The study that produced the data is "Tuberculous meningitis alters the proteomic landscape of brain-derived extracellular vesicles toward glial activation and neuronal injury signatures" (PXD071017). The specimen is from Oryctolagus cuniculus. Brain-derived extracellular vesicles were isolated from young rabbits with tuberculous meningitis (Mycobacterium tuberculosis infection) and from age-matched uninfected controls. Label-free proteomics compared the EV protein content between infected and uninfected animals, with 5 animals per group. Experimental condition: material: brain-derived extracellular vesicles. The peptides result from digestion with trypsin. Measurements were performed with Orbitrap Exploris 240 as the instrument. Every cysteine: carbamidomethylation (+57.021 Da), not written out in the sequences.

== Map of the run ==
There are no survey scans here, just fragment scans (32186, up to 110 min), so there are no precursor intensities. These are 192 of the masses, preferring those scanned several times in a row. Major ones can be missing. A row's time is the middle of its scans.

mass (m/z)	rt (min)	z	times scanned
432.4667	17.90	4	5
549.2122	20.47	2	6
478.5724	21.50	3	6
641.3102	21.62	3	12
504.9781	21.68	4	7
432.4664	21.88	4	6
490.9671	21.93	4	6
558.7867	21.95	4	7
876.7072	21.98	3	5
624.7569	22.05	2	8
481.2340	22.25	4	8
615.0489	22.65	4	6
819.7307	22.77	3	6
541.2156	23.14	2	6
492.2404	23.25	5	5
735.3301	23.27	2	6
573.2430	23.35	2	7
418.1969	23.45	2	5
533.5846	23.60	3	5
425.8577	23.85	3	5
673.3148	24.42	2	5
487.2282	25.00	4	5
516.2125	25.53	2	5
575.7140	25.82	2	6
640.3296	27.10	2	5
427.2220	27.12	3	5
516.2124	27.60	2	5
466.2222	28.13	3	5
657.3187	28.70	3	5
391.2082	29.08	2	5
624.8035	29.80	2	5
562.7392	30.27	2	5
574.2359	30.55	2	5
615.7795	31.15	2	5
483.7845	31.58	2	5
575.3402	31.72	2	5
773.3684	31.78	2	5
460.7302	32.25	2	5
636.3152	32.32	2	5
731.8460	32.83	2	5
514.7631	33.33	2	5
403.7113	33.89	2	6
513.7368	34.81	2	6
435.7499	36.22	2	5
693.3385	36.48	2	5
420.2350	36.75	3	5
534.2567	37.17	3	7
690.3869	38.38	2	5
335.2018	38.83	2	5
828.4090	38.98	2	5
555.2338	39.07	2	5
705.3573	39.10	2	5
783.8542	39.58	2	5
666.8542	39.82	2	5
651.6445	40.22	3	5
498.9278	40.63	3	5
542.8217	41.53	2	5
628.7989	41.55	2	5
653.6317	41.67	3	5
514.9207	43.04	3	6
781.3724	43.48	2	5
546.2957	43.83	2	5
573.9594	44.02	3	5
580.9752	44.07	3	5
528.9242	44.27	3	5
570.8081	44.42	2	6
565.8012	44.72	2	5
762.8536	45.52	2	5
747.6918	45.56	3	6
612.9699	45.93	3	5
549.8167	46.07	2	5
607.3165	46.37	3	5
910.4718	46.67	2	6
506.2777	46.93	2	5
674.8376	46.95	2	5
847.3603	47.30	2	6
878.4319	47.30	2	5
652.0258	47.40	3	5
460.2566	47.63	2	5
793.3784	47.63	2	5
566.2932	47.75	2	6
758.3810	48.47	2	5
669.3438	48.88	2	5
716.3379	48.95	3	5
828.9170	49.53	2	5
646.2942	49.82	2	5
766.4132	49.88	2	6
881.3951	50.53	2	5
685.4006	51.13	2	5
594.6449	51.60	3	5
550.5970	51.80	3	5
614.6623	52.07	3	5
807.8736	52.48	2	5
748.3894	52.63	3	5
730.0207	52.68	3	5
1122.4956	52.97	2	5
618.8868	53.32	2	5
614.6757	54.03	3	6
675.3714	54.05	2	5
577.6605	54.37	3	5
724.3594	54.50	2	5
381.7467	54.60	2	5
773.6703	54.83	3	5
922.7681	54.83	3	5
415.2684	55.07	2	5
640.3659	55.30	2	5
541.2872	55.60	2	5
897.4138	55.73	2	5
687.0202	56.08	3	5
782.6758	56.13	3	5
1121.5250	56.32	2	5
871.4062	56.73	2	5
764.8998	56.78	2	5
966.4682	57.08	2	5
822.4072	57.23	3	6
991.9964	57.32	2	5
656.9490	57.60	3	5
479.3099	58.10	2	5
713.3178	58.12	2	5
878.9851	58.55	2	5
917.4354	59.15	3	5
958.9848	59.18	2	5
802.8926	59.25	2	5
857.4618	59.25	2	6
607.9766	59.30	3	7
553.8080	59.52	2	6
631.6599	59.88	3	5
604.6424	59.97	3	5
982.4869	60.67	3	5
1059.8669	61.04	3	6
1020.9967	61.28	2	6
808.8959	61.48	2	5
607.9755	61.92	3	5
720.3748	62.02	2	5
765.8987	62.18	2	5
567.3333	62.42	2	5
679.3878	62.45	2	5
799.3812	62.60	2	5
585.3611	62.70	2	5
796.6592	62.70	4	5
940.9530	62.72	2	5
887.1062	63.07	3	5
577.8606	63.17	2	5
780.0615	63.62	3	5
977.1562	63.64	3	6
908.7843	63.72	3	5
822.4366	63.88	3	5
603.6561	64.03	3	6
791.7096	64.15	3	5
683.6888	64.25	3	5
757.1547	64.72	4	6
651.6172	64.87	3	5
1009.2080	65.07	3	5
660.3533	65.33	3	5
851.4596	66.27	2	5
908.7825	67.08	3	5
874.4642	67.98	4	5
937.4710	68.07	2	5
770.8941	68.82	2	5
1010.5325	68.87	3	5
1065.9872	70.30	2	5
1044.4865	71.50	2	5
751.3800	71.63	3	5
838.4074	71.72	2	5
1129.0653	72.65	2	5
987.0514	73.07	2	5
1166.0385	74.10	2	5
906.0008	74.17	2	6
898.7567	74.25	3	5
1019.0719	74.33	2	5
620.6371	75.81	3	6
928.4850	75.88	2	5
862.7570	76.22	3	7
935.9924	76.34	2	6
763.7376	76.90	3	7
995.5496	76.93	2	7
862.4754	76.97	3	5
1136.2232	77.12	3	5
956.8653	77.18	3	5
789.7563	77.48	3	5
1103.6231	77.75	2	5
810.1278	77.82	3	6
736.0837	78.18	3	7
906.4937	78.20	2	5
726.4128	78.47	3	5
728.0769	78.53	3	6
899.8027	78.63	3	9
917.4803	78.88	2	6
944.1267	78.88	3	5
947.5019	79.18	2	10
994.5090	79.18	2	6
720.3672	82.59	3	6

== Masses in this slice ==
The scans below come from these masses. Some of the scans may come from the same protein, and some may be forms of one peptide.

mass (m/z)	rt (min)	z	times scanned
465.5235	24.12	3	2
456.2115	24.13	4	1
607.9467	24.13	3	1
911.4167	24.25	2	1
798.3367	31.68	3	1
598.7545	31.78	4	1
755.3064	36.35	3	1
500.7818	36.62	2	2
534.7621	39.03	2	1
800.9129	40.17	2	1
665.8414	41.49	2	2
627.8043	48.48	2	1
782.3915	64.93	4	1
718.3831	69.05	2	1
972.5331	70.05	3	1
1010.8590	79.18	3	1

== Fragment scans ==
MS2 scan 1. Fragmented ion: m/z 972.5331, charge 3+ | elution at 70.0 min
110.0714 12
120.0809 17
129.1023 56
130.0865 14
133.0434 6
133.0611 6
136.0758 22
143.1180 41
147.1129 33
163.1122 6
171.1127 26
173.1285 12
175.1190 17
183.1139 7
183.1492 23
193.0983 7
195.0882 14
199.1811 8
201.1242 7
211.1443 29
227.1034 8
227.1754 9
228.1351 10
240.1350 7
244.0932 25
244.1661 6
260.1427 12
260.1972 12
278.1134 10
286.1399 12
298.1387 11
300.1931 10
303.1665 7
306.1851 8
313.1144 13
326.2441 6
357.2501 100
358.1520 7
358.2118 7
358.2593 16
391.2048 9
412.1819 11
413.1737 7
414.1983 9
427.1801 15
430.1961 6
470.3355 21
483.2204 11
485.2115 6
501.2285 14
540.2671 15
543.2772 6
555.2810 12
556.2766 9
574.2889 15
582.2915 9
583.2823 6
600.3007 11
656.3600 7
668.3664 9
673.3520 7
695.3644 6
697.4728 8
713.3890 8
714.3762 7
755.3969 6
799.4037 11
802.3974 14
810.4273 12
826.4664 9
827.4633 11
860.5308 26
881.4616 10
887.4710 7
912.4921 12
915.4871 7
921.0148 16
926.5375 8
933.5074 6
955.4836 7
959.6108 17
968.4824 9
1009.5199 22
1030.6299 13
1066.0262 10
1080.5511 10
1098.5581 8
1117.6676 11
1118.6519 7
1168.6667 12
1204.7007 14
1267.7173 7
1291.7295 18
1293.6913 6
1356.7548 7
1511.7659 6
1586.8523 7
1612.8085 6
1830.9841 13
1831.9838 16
Proposed peptide: AVDQSVLLMKPEAELSSSAVYNLLPLK
Assignment confidence: 0.99
Protein: Alpha-2-macroglobulin (A2M, G1SQ70)
Ions assigned: 357.2501 is y3, 129.1023 is y1-18, 143.1180 is a2, 147.1129 is y1, 860.5308 is y7, 171.1127 is b2, 136.0758 is immonium Y, 470.3355 is y4, 1291.7295 is y12, 1831.9838 is y17 isotope, 427.1801 is internal PEAE, 540.2671 is internal PEAEL, 1204.7007 is y11, 130.0865 is y1-17, 501.2285 is b5, 1030.6299 is y9, 1830.9841 is y17, 260.1972 is y2, 286.1399 is b3, 483.2204 is b5-18, 1117.6676 is y10, 600.3007 is b6, 298.1387 is internal PEA, 300.1931 is internal SVL, 582.2915 is b6-18, 826.4664 is b8, 414.1983 is b4, 713.3890 is b7, 656.3600 is b12^2+, 1293.6913 is b12-18, 326.2441 is internal VLL, 1511.7659 is b14, 430.1961 is internal VDQS, 695.3644 is b7-18

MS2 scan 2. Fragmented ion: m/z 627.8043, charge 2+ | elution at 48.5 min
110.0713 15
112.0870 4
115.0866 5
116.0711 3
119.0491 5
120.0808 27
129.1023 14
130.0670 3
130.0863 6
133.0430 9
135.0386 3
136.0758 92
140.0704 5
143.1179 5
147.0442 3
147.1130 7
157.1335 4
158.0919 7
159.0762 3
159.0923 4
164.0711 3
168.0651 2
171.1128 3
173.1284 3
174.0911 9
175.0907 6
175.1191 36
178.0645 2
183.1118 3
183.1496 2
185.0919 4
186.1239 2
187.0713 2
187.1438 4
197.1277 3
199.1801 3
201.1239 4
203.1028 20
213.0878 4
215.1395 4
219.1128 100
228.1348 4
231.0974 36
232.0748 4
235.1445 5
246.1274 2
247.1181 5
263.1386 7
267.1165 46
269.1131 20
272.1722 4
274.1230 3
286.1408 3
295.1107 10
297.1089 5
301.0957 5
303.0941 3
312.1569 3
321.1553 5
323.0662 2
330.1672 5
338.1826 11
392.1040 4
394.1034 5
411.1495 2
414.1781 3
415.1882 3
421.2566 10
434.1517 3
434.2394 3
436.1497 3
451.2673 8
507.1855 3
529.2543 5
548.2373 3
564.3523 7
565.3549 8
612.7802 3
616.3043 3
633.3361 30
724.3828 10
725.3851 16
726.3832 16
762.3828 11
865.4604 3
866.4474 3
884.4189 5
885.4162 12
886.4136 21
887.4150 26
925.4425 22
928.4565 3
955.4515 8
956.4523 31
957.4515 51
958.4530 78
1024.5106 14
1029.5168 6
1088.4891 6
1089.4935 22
Proposed peptide: TEVYEPDVFR
Assignment confidence: 0.99
Protein: Alpha-2-macroglobulin (A2M, G1SQ70)
Ions assigned: 136.0758 is immonium Y, 175.1191 is y1, 231.0974 is b2, 633.3361 is y5, 120.0808 is immonium F, 925.4425 is y7, 203.1028 is a2, 1024.5106 is y8, 762.3828 is y6, 421.2566 is y3, 158.0919 is y1-17, 330.1672 is b3, 112.0870 is immonium R-17, 213.0878 is b2-18, 616.3043 is y5-17, 312.1569 is b3-18

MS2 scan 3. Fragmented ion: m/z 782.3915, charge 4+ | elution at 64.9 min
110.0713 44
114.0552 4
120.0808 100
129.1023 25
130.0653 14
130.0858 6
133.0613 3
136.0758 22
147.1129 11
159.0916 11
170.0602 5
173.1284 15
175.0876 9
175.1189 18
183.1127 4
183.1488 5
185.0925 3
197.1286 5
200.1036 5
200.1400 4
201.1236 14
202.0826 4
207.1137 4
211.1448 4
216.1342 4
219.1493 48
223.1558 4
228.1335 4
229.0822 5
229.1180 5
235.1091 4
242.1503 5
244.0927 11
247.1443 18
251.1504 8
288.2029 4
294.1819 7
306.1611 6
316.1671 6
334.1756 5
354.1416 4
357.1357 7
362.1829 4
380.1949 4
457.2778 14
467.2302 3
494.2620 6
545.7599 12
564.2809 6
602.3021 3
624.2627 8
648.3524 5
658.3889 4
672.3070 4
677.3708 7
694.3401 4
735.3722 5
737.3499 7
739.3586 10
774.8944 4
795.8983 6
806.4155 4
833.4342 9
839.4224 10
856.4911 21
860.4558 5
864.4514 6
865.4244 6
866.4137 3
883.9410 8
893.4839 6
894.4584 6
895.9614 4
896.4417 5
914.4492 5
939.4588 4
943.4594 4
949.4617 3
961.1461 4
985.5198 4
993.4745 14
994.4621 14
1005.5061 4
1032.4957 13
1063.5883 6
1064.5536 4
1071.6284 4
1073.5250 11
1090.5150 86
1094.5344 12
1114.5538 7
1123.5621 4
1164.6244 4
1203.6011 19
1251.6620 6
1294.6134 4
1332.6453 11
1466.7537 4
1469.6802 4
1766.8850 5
Proposed peptide: VFSLSNSFVHLEPLSHELPCGQTQMIR
Assignment confidence: 0.99
Protein: Alpha-2-macroglobulin (A2M, G1SQ70)
Ions assigned: 120.0808 is immonium F, 1090.5150 is y9, 219.1493 is a2, 110.0713 is immonium H, 1203.6011 is y10, 175.1189 is y1, 247.1443 is b2, 173.1284 is internal SL-28, 993.4745 is y8, 201.1236 is internal SL, 545.7599 is y9^2+, 1073.5250 is y18^2+, 1332.6453 is y11, 833.4342 is y7, 251.1504 is internal HL, 883.9410 is y15^2+, 1114.5538 is y19-17^2+, 316.1671 is b3-18, 865.4244 is b8-17, 564.2809 is internal PLSHE, 334.1756 is b3, 735.3722 is b7, 1766.8850 is y15, 648.3524 is y5, 183.1488 is internal PL-28, 288.2029 is y2, 1469.6802 is y12, 211.1448 is internal PL, 202.0826 is internal SN, 380.1949 is y6-17^2+, 223.1558 is internal HL-28, 183.1127 is internal SL-18, 939.4588 is y16-18^2+, 207.1137 is internal FS-28, 235.1091 is internal FS, 354.1416 is internal SHE, 602.3021 is y10^2+

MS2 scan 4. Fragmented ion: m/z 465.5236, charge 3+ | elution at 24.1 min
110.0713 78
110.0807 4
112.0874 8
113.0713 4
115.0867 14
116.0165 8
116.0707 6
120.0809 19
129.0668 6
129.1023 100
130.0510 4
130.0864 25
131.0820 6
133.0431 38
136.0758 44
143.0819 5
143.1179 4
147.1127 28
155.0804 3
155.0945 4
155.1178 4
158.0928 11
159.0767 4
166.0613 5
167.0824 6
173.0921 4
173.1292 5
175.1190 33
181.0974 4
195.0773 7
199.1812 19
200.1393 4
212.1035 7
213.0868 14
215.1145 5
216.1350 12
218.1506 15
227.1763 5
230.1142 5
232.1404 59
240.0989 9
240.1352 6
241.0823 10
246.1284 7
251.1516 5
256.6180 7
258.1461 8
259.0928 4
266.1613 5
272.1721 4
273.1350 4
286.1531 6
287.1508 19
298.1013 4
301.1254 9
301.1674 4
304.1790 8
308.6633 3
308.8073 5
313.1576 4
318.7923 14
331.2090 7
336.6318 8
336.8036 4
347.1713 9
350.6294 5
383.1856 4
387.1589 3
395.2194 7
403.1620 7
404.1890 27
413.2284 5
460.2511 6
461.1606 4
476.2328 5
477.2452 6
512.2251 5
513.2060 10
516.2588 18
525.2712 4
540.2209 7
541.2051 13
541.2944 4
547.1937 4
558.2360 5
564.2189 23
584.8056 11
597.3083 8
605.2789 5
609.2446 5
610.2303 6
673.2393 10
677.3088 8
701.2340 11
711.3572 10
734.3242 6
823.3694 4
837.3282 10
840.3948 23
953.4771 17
Proposed peptide: QEYHCICGN(deam)GR
Assignment confidence: 0.99
Protein: Alpha-2-macroglobulin (A2M, G1SQ70)
Ions assigned: 110.0713 is immonium H, 232.1404 is y2, 136.0758 is immonium Y, 133.0431 is immonium C(cam), 175.1190 is y1, 404.1890 is y4, 564.2189 is y5, 541.2051 is b4-17, 158.0928 is y1-17, 701.2340 is b5-17, 837.3282 is y7, 241.0823 is b2-17, 240.0989 is b2-18, 347.1713 is y3, 112.0874 is immonium R-17, 677.3088 is y6, 540.2209 is b4-18, 403.1620 is b3-18, 558.2360 is b4, 350.6294 is b5-18^2+, 215.1145 is y2-17, 230.1142 is a2, 547.1937 is y5-17, 461.1606 is internal YHC, 387.1589 is y4-17

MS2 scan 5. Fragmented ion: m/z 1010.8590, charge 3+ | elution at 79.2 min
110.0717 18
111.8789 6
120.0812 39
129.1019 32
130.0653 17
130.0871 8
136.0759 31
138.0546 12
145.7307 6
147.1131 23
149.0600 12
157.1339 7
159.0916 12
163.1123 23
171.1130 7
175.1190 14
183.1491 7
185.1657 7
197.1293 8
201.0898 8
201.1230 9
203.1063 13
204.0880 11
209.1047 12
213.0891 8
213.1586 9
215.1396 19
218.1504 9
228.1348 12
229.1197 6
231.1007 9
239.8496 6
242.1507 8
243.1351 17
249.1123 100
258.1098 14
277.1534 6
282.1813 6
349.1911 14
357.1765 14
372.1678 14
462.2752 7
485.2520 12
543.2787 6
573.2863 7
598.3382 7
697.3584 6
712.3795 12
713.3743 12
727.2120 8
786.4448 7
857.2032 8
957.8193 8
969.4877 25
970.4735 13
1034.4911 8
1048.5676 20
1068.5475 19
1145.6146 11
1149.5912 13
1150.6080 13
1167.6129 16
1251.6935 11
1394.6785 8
Proposed peptide: AHYILNEQVVQELTELTFYYLIMAK via the M+1 peak
Assignment confidence: 0.90
Also possible: AHYILNEQVVQ(deam)ELTELTFYYLIMAK [0.10]
A deamidated peptide is hard to tell from a heavier isotope of the unmodified one.
Protein: Alpha-2-macroglobulin (A2M, G1SQ70)
Ions assigned under the best match: 120.0812 is immonium F, 129.1019 is y1-18, 136.0759 is immonium Y, 969.4877 is b8, 147.1131 is y1, 1068.5475 is b9, 110.0717 is immonium H, 1167.6129 is b10, 372.1678 is b3, 357.1765 is internal LNE, 349.1911 is y3, 485.2520 is b4, 712.3795 is b6, 209.1047 is b2, 201.1230 is y2-17, 218.1504 is y2, 130.0871 is y1-17, 598.3382 is b5, 462.2752 is y4

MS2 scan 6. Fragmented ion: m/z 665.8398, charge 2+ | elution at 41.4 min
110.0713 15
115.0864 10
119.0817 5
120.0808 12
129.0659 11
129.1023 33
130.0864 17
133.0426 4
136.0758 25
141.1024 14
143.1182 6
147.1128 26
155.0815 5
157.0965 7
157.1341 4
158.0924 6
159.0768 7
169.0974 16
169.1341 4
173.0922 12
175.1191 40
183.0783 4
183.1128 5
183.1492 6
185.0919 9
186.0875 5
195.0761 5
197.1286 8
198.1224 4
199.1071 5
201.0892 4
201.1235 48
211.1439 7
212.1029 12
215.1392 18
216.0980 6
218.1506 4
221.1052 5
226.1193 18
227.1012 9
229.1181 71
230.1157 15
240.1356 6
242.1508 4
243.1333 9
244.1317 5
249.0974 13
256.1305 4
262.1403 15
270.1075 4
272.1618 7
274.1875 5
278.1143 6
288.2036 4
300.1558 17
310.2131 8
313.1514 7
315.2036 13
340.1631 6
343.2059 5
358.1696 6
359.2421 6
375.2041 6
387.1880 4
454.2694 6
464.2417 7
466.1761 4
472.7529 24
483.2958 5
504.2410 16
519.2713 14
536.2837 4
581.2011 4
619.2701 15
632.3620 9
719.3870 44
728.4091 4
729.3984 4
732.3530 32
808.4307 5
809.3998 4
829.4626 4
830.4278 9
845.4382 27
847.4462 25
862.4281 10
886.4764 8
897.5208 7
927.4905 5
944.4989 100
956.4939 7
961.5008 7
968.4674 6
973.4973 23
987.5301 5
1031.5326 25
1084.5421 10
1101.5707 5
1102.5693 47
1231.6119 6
Proposed peptide: VEASPQSLCALR
Assignment confidence: 0.99
Protein: Alpha-2-macroglobulin (A2M, G1SQ70)
Ions assigned: 944.4989 is y8, 229.1181 is b2, 201.1235 is a2, 1102.5693 is y10, 719.3870 is y6, 175.1191 is y1, 1031.5326 is y9, 847.4462 is y7, 472.7529 is y8^2+, 226.1193 is internal PQ, 300.1558 is b3, 519.2713 is y4, 173.0922 is internal EA-28, 830.4278 is y7-17, 185.0919 is internal SP, 632.3620 is y5, 159.0768 is internal AS, 272.1618 is a3, 313.1514 is internal SPQ, 464.2417 is y8-17^2+, 157.0965 is internal SP-28, 1231.6119 is y11, 216.0980 is internal QS, 158.0924 is y1-17, 359.2421 is y3, 198.1224 is internal PQ-28, 201.0892 is internal EA, 183.0783 is internal EA-18, 133.0426 is immonium C(cam), 288.2036 is y2, 256.1305 is internal ASP, 387.1880 is b4
Looks chimeric with: GATQQILDEAER (2+), giving 129.0659 is b2, 230.1157 is b3, 358.1696 is b4, 504.2410 is y4, 619.2701 is y5, 732.3530 is y6, 845.4382 is y7, 973.4973 is y8

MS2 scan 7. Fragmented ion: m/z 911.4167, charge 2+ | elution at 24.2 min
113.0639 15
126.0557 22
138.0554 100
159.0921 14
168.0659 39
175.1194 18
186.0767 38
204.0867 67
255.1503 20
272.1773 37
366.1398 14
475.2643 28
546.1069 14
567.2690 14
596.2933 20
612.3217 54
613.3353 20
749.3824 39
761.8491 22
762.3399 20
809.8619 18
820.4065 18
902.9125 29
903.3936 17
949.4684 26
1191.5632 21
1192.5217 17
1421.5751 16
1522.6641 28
Proposed peptide: WLSEDNQEAHHTAQR
Assignment confidence: 0.99
Protein: Alpha-2-macroglobulin (A2M, G1SQ70)
Ions assigned: 612.3217 is y5, 749.3824 is y6, 272.1773 is a2, 902.9125 is precursor-17^2+, 475.2643 is y4, 1522.6641 is y13, 949.4684 is y8, 1191.5632 is y10, 596.2933 is y10^2+, 175.1194 is y1, 809.8619 is y14-17^2+, 159.0921 is immonium W

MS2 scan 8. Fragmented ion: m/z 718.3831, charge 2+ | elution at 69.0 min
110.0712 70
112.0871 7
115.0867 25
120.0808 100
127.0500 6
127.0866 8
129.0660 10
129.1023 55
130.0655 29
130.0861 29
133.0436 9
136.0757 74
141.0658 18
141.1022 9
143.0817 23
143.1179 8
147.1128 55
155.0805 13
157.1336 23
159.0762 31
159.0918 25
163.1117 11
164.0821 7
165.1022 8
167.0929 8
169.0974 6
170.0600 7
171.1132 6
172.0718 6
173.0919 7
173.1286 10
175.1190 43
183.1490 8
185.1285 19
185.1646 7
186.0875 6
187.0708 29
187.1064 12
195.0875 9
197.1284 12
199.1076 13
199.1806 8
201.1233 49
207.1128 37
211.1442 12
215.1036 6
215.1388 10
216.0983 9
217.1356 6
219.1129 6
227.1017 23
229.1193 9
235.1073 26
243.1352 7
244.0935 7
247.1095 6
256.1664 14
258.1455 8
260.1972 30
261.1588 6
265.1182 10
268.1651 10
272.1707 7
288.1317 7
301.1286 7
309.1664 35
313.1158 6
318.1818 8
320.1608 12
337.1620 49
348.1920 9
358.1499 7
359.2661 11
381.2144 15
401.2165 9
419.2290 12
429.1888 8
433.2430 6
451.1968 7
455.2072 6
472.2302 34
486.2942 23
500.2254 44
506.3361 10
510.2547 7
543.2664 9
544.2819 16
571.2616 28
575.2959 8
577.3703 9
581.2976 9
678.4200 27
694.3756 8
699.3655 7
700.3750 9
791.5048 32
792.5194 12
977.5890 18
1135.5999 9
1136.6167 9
Proposed peptide: GEGNTWLTAFVLK
Assignment confidence: 0.99
Protein: Alpha-2-macroglobulin (A2M, G1SQ70)
Ions assigned: 120.0808 is immonium F, 129.1023 is y1-18, 147.1128 is y1, 791.5048 is y7, 159.0762 is a2, 260.1972 is y2, 130.0861 is y1-17, 187.0708 is b2, 678.4200 is y6, 159.0918 is immonium W, 977.5890 is y8, 419.2290 is internal TAFV, 320.1608 is internal TAF, 359.2661 is y3, 506.3361 is y4, 216.0983 is a3, 577.3703 is y5, 401.2165 is internal TWL, 318.1818 is internal AFV, 244.0935 is b3, 433.2430 is internal LTAF

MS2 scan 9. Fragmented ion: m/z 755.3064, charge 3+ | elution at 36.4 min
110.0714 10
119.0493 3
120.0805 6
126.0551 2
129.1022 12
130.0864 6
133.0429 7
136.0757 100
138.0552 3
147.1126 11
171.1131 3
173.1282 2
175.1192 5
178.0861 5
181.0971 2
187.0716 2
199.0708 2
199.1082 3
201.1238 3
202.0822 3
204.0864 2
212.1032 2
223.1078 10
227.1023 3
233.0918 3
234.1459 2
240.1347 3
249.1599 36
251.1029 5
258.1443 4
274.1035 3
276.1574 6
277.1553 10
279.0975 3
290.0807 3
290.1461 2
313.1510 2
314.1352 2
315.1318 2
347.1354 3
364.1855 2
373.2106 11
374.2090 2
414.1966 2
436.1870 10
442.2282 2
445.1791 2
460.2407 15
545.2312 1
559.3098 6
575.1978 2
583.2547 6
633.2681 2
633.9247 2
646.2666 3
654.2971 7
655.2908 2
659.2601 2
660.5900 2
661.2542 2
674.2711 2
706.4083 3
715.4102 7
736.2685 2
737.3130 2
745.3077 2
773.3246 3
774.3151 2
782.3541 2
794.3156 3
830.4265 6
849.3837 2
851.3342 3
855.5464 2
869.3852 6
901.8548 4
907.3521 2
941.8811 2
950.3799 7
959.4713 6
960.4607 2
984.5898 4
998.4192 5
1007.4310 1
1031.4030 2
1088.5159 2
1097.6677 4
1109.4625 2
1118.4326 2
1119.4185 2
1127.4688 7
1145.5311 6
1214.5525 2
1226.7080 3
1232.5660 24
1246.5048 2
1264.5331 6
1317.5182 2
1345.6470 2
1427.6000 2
Proposed peptide: YSNPTNCYHEESQAFCEK
Assignment confidence: 0.99
Protein: Alpha-2-macroglobulin (A2M, G1SQ70)
Ions assigned: 136.0757 is immonium Y, 129.1022 is y1-18, 147.1126 is y1, 110.0714 is immonium H, 223.1078 is a2, 436.1870 is y3, 950.3799 is y15^2+, 1127.4688 is y9, 133.0429 is immonium C(cam), 654.2971 is y5, 583.2547 is y4, 869.3852 is y7, 120.0805 is immonium F, 1264.5331 is y10, 276.1574 is y2, 130.0864 is y1-17, 251.1029 is b2, 998.4192 is y8, 258.1443 is y2-18, 901.8548 is y14^2+, 851.3342 is y13^2+, 794.3156 is y12^2+, 290.0807 is internal CE, 347.1354 is b3-18, 171.1131 is internal PT-28, 199.1082 is internal PT, 202.0822 is internal SN, 233.0918 is b2-18, 1427.6000 is y11, 633.9247 is y15^3+, 782.3541 is y6, 313.1510 is internal NPT, 1119.4185 is b9-18, 1109.4625 is y9-18, 212.1032 is internal NP, 181.0971 is internal PT-18, 1246.5048 is y10-18, 445.1791 is b4-17, 941.8811 is y15-17^2+, 545.2312 is b5-18

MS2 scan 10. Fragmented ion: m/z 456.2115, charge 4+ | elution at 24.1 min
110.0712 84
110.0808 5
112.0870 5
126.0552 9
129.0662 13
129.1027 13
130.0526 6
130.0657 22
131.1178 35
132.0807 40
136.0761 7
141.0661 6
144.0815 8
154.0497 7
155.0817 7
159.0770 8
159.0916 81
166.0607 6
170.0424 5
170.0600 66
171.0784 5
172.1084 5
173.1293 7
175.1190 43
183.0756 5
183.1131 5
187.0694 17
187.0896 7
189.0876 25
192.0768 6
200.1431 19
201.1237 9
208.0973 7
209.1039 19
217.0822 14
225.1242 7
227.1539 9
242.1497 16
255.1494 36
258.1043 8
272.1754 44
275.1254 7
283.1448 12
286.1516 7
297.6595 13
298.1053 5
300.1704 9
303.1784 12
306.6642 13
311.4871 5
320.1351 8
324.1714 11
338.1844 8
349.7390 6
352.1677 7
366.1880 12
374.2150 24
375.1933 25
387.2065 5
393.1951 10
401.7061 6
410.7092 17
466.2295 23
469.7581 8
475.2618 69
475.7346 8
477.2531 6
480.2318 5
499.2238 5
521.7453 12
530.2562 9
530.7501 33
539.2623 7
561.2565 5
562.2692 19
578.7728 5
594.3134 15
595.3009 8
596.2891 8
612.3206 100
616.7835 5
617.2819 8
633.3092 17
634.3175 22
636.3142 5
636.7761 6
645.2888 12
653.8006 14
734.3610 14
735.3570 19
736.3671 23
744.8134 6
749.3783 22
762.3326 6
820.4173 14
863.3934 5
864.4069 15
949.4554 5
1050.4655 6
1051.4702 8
Same neutral mass as scan 7, in a different charge state and at about the same time. Recurring here: scan 7's y1, y4, y5, y6, y8 and y10^2+.
Proposed peptide: WLSEDNQEAHHTAQR
Assignment confidence: 0.99
Protein: Alpha-2-macroglobulin (A2M, G1SQ70)
Ions assigned: 612.3206 is y5, 110.0712 is immonium H, 159.0916 is immonium W, 475.2618 is y4, 272.1754 is a2, 175.1190 is y1, 530.7501 is y9-17^2+, 375.1933 is y6^2+, 189.0876 is internal SE-28, 374.2150 is y3, 466.2295 is y8-18^2+, 749.3783 is y6, 209.1039 is internal AH, 410.7092 is y7^2+, 594.3134 is y5-18, 653.8006 is y11^2+, 217.0822 is internal SE, 820.4173 is y7, 306.6642 is y5^2+, 297.6595 is y5-18^2+, 645.2888 is y11-17^2+, 366.1880 is y6-18^2+, 303.1784 is y2, 530.2562 is y9-18^2+, 300.1704 is b2, 201.1237 is internal LS, 596.2891 is y10^2+, 286.1516 is y2-17, 275.1254 is internal HH, 539.2623 is y9^2+, 173.1293 is internal LS-28, 401.7061 is y7-18^2+, 112.0870 is immonium R-17, 949.4554 is y8, 387.2065 is b3, 183.1131 is internal LS-18

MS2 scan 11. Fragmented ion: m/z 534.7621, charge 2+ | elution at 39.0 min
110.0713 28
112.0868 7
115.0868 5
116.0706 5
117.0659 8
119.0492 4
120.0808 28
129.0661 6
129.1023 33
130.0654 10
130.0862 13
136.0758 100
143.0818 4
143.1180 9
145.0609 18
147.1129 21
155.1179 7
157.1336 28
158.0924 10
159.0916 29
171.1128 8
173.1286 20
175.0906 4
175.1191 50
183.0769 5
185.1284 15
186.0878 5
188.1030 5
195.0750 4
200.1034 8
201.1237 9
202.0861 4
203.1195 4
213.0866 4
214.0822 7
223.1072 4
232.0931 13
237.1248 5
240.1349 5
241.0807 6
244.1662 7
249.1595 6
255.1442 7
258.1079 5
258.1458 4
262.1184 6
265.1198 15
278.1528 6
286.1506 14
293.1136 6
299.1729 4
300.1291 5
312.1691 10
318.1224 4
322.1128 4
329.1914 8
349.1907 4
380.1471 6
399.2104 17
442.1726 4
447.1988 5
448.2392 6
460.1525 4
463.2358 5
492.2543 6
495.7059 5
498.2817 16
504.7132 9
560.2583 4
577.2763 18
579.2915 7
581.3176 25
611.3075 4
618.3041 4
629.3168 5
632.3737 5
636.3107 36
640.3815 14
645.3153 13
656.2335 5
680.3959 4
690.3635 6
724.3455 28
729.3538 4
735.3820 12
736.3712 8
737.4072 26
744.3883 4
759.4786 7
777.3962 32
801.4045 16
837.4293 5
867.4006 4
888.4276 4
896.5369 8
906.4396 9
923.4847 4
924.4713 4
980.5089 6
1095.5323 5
Proposed peptide: SGSLFNNAMK
Assignment confidence: 0.99
Protein: Alpha-2-macroglobulin (A2M, G1SQ70)
Ions assigned: 129.1023 is y1-18, 724.3455 is y6, 120.0808 is immonium F, 147.1129 is y1, 145.0609 is b2, 577.2763 is y5, 130.0862 is y1-17, 232.0931 is b3, 117.0659 is a2, 214.0822 is b3-18, 278.1528 is y2, 837.4293 is y7, 463.2358 is y4, 349.1907 is y3

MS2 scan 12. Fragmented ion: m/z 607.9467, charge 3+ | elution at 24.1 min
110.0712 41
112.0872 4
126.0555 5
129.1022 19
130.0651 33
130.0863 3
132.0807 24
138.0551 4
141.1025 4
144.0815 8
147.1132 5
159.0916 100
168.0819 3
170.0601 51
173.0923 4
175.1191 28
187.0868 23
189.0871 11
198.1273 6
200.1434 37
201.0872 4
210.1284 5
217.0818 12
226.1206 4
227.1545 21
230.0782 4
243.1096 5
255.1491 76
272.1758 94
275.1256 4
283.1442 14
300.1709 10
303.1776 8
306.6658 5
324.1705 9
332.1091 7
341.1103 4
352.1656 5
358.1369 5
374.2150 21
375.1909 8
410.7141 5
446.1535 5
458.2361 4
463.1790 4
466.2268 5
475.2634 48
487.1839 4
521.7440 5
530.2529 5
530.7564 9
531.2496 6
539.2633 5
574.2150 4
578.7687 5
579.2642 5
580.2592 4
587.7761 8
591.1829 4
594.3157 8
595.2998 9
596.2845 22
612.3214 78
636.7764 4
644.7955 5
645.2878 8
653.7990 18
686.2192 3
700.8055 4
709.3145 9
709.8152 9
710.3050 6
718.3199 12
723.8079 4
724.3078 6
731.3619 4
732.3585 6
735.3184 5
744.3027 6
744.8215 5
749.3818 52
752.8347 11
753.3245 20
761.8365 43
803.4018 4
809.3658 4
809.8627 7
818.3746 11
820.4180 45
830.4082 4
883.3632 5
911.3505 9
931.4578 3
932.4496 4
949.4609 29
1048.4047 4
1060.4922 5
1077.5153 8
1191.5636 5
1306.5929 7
The same neutral mass as scan 7, at another charge and at about the same time. The peaks in common include scan 7's y1, y4, y5, y6, y8, y10 and y10^2+.
Proposed peptide: WLSEDNQEAHHTAQR
Assignment confidence: 0.99
Protein: Alpha-2-macroglobulin (A2M, G1SQ70)
Ions assigned: 159.0916 is immonium W, 272.1758 is a2, 612.3214 is y5, 749.3818 is y6, 475.2634 is y4, 820.4180 is y7, 761.8365 is y13^2+, 110.0712 is immonium H, 949.4609 is y8, 175.1191 is y1, 596.2845 is y10^2+, 374.2150 is y3, 753.3245 is y13-17^2+, 653.7990 is y11^2+, 217.0818 is internal SE, 718.3199 is y12^2+, 752.8347 is y13-18^2+, 189.0871 is internal SE-28, 818.3746 is y14^2+, 300.1709 is b2, 709.8152 is y12-18^2+ isotope, 595.2998 is y5-17, 709.3145 is y12-18^2+, 303.1776 is y2, 1077.5153 is y9, 587.7761 is y10-17^2+, 645.2878 is y11-17^2+, 594.3157 is y5-18, 375.1909 is y6^2+, 809.8627 is y14-17^2+, 332.1091 is internal SED, 1306.5929 is y11, 732.3585 is y6-17, 306.6658 is y5^2+, 446.1535 is internal SEDN, 644.7955 is y11-18^2+, 539.2633 is y9^2+, 1060.4922 is y9-17, 530.2529 is y9-18^2+, 410.7141 is y7^2+, 1191.5636 is y10, 466.2268 is y8-18^2+, 243.1096 is internal NQ, 358.1369 is internal DNQ, 173.0923 is internal TA, 809.3658 is y14-18^2+, 275.1256 is internal HH, 201.0872 is internal EA, 230.0782 is internal DN, 112.0872 is immonium R-17, 458.2361 is y4-17, 931.4578 is y8-18

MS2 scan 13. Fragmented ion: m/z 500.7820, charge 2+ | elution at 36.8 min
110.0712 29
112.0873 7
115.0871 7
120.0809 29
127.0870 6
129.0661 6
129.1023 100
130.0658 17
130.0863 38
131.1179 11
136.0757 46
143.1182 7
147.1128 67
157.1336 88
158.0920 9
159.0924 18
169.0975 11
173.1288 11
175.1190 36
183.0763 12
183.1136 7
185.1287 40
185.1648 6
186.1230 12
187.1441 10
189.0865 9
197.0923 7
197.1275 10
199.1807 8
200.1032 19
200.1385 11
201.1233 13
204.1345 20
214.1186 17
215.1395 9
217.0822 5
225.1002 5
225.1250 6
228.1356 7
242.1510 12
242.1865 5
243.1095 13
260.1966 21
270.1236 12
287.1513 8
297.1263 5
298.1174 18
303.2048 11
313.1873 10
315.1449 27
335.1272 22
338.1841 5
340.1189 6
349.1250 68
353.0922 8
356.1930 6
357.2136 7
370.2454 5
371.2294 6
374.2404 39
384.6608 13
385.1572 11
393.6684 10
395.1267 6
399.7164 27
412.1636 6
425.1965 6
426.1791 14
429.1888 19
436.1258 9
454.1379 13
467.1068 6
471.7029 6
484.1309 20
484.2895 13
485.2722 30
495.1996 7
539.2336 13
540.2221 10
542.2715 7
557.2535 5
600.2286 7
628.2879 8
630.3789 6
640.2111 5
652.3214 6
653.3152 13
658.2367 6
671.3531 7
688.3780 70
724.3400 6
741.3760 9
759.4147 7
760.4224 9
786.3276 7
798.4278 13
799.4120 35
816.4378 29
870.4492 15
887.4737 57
Proposed peptide: IAQWQNIK
Assignment confidence: 0.99
Protein: Alpha-2-macroglobulin (A2M, G1SQ70)
Ions assigned: 129.1023 is y1-18, 157.1336 is a2, 688.3780 is y5, 147.1128 is y1, 887.4737 is y7, 185.1287 is b2, 374.2404 is y3, 130.0863 is y1-17, 799.4120 is y6-17, 485.2722 is y4-17, 816.4378 is y6, 260.1966 is y2, 429.1888 is internal WQN, 159.0924 is immonium W, 870.4492 is y7-17, 484.2895 is y4-18, 313.1873 is b3, 357.2136 is y3-17, 542.2715 is internal WQNI, 671.3531 is y5-17, 356.1930 is internal QNI, 724.3400 is b6-17, 242.1865 is y2-18

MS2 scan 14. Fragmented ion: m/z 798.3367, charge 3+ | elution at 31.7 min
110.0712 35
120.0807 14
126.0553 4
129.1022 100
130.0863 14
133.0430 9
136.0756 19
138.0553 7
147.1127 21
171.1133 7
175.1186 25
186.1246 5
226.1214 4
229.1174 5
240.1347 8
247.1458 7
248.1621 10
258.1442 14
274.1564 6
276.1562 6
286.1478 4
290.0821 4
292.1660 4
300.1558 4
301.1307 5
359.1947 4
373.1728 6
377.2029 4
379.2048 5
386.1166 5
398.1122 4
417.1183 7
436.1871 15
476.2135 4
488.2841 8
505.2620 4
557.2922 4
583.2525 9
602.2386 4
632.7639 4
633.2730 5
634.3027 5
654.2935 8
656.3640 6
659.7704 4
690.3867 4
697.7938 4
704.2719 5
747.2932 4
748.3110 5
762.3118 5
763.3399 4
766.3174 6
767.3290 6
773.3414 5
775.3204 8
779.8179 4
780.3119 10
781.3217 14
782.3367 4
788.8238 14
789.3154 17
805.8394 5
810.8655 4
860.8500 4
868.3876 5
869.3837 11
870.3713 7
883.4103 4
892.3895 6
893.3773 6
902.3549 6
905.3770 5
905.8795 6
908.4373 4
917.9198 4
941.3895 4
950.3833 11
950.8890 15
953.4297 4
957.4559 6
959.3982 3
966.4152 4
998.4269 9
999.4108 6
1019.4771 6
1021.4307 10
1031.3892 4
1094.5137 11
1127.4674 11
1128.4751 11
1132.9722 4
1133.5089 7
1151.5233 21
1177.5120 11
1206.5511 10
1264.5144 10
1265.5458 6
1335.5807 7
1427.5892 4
Proposed peptide: KYSNPTNCYHEESQAFCEK via the M+1 peak
Assignment confidence: 0.99
Protein: Alpha-2-macroglobulin (A2M, G1SQ70)
Ions assigned: 129.1022 is y1-18, 110.0712 is immonium H, 147.1127 is y1, 136.0756 is immonium Y, 950.8890 is y15^2+ isotope, 436.1871 is y3, 130.0863 is y1-17, 120.0807 is immonium F, 258.1442 is y2-18, 1128.4751 is b9, 950.3833 is y15^2+, 869.3837 is y7, 1127.4674 is y9, 1264.5144 is y10, 583.2525 is y4, 998.4269 is y8, 133.0430 is immonium C(cam), 654.2935 is y5, 905.8795 is b15^2+ isotope, 276.1562 is y2, 274.1564 is b2-18, 1265.5458 is b10, 379.2048 is b3, 805.8394 is b13^2+, 905.3770 is b15^2+, 762.3118 is b12^2+, 633.2730 is b10^2+, 292.1660 is b2, 941.3895 is y15-18^2+, 860.8500 is b14-18^2+, 476.2135 is b4-17, 1427.5892 is y11, 697.7938 is b11^2+, 632.7639 is y10^2+

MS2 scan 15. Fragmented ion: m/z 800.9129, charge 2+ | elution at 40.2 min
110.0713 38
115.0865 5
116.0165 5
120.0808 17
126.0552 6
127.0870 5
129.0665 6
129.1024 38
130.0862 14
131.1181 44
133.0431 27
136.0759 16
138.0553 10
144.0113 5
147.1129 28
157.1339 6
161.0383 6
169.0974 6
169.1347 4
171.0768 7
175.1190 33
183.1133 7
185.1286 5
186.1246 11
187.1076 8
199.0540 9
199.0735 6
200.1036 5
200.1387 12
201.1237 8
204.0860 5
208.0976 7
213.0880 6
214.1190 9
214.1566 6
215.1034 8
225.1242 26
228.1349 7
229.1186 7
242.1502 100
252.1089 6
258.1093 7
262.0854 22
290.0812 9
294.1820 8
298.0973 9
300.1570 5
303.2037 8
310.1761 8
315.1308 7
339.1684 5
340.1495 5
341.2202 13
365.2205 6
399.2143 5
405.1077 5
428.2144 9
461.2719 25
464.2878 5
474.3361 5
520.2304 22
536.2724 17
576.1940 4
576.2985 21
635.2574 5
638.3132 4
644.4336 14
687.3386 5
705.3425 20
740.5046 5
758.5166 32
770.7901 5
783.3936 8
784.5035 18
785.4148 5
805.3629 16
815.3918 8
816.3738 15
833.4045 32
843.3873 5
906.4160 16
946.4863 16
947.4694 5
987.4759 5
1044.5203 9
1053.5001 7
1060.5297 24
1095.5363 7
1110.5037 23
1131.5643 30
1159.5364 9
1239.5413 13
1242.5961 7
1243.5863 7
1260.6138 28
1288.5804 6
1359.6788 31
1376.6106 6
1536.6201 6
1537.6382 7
Proposed peptide: LQVEANIQEDGTGVK
Assignment confidence: 0.99
Protein: Alpha-2-macroglobulin (A2M, G1SQ70)
Ions assigned: 242.1502 is b2, 129.1024 is y1-18, 833.4045 is y8, 1359.6788 is y13, 1131.5643 is y11, 1260.6138 is y12, 147.1129 is y1, 225.1242 is b2-17, 461.2719 is y5, 1060.5297 is y10, 576.2985 is y6, 705.3425 is y7, 946.4863 is y9, 816.3738 is y8-17, 130.0862 is y1-17, 341.2202 is b3, 428.2144 is internal QVEA, 303.2037 is y3, 815.3918 is y8-18, 1243.5863 is y12-17, 1242.5961 is y12-18, 315.1308 is internal EAN, 214.1566 is a2, 687.3386 is y7-18, 300.1570 is internal VEA, 638.3132 is b6-17
Looks chimeric with: CEDGQCICHEGFTGLDCGQR (3+), giving 175.1190 is y1, 290.0812 is b2, 405.1077 is b3, 520.2304 is y4, 635.2574 is y5, 805.3629 is y7, 906.4160 is y8, 1110.5037 is y10, 1239.5413 is y11, 1376.6106 is y12

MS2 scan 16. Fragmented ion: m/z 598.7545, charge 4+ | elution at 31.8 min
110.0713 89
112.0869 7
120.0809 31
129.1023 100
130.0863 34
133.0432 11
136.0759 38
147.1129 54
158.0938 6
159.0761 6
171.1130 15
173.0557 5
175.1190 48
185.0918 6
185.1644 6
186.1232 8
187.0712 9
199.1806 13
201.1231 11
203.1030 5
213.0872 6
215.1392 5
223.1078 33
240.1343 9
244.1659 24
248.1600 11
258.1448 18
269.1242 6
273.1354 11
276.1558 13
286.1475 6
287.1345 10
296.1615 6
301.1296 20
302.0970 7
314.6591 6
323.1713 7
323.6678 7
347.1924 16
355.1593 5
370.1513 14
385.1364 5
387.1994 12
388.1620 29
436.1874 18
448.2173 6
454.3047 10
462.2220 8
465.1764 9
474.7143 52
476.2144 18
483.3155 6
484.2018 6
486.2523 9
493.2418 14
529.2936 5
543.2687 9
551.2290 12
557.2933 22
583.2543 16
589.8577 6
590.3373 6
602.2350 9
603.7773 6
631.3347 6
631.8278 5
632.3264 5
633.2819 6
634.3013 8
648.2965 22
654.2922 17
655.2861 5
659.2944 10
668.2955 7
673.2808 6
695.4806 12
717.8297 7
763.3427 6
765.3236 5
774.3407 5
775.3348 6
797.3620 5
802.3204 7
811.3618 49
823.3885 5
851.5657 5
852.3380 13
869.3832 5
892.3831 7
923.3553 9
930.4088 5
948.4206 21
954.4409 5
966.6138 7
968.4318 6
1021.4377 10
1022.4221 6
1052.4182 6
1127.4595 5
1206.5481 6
Relative to scan 9, this peptide measures about 128.09 Da heavier. The peaks in common include that scan's y1, y2, y3, y4, y5, y7 and y9.
Proposed peptide: KYSNPTNCYHEESQAFCEK
Assignment confidence: 0.90
Protein: Alpha-2-macroglobulin (A2M, G1SQ70)
Ions assigned: 129.1023 is y1-18, 110.0713 is immonium H, 147.1129 is y1, 136.0759 is immonium Y, 130.0863 is y1-17, 120.0809 is immonium F, 258.1448 is y2-18, 476.2144 is b4-17, 436.1874 is y3, 654.2922 is y5, 583.2543 is y4, 493.2418 is b4, 276.1558 is y2, 133.0432 is immonium C(cam), 287.1345 is b5-17^2+, 1127.4595 is y9, 869.3832 is y7, 765.3236 is y6-17

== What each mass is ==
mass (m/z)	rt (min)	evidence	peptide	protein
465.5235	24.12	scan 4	QEYHCICGN(deam)GR	A2M
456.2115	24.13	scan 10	WLSEDNQEAHHTAQR	A2M
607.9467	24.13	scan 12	WLSEDNQEAHHTAQR	A2M
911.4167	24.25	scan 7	WLSEDNQEAHHTAQR	A2M
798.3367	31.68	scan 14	KYSNPTNCYHEESQAFCEK via the M+1 peak	A2M
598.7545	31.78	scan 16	KYSNPTNCYHEESQAFCEK	A2M
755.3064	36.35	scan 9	YSNPTNCYHEESQAFCEK	A2M
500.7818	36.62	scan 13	IAQWQNIK	A2M
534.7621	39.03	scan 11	SGSLFNNAMK	A2M
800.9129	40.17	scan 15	LQVEANIQEDGTGVK	A2M
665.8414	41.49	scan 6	VEASPQSLCALR	A2M
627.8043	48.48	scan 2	TEVYEPDVFR	A2M
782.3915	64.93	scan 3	VFSLSNSFVHLEPLSHELPCGQTQMIR	A2M
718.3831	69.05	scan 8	GEGNTWLTAFVLK	A2M
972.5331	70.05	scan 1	AVDQSVLLMKPEAELSSSAVYNLLPLK	A2M
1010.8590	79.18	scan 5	AHYILNEQVVQELTELTFYYLIMAK via the M+1 peak	A2M

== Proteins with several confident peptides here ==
- Scans 1, 2, 3, 4, 5, 6, 7, 8, 9, 10, 11, 12, 13, 14, 15 and 16: 13 peptides of Alpha-2-macroglobulin (A2M, G1SQ70). These scans cover residues 175-182, 271-289, 320-334, 436-502, 587-625, 693-702, 842-852, 1033-1045 and 1081-1090 of its 1467 residues.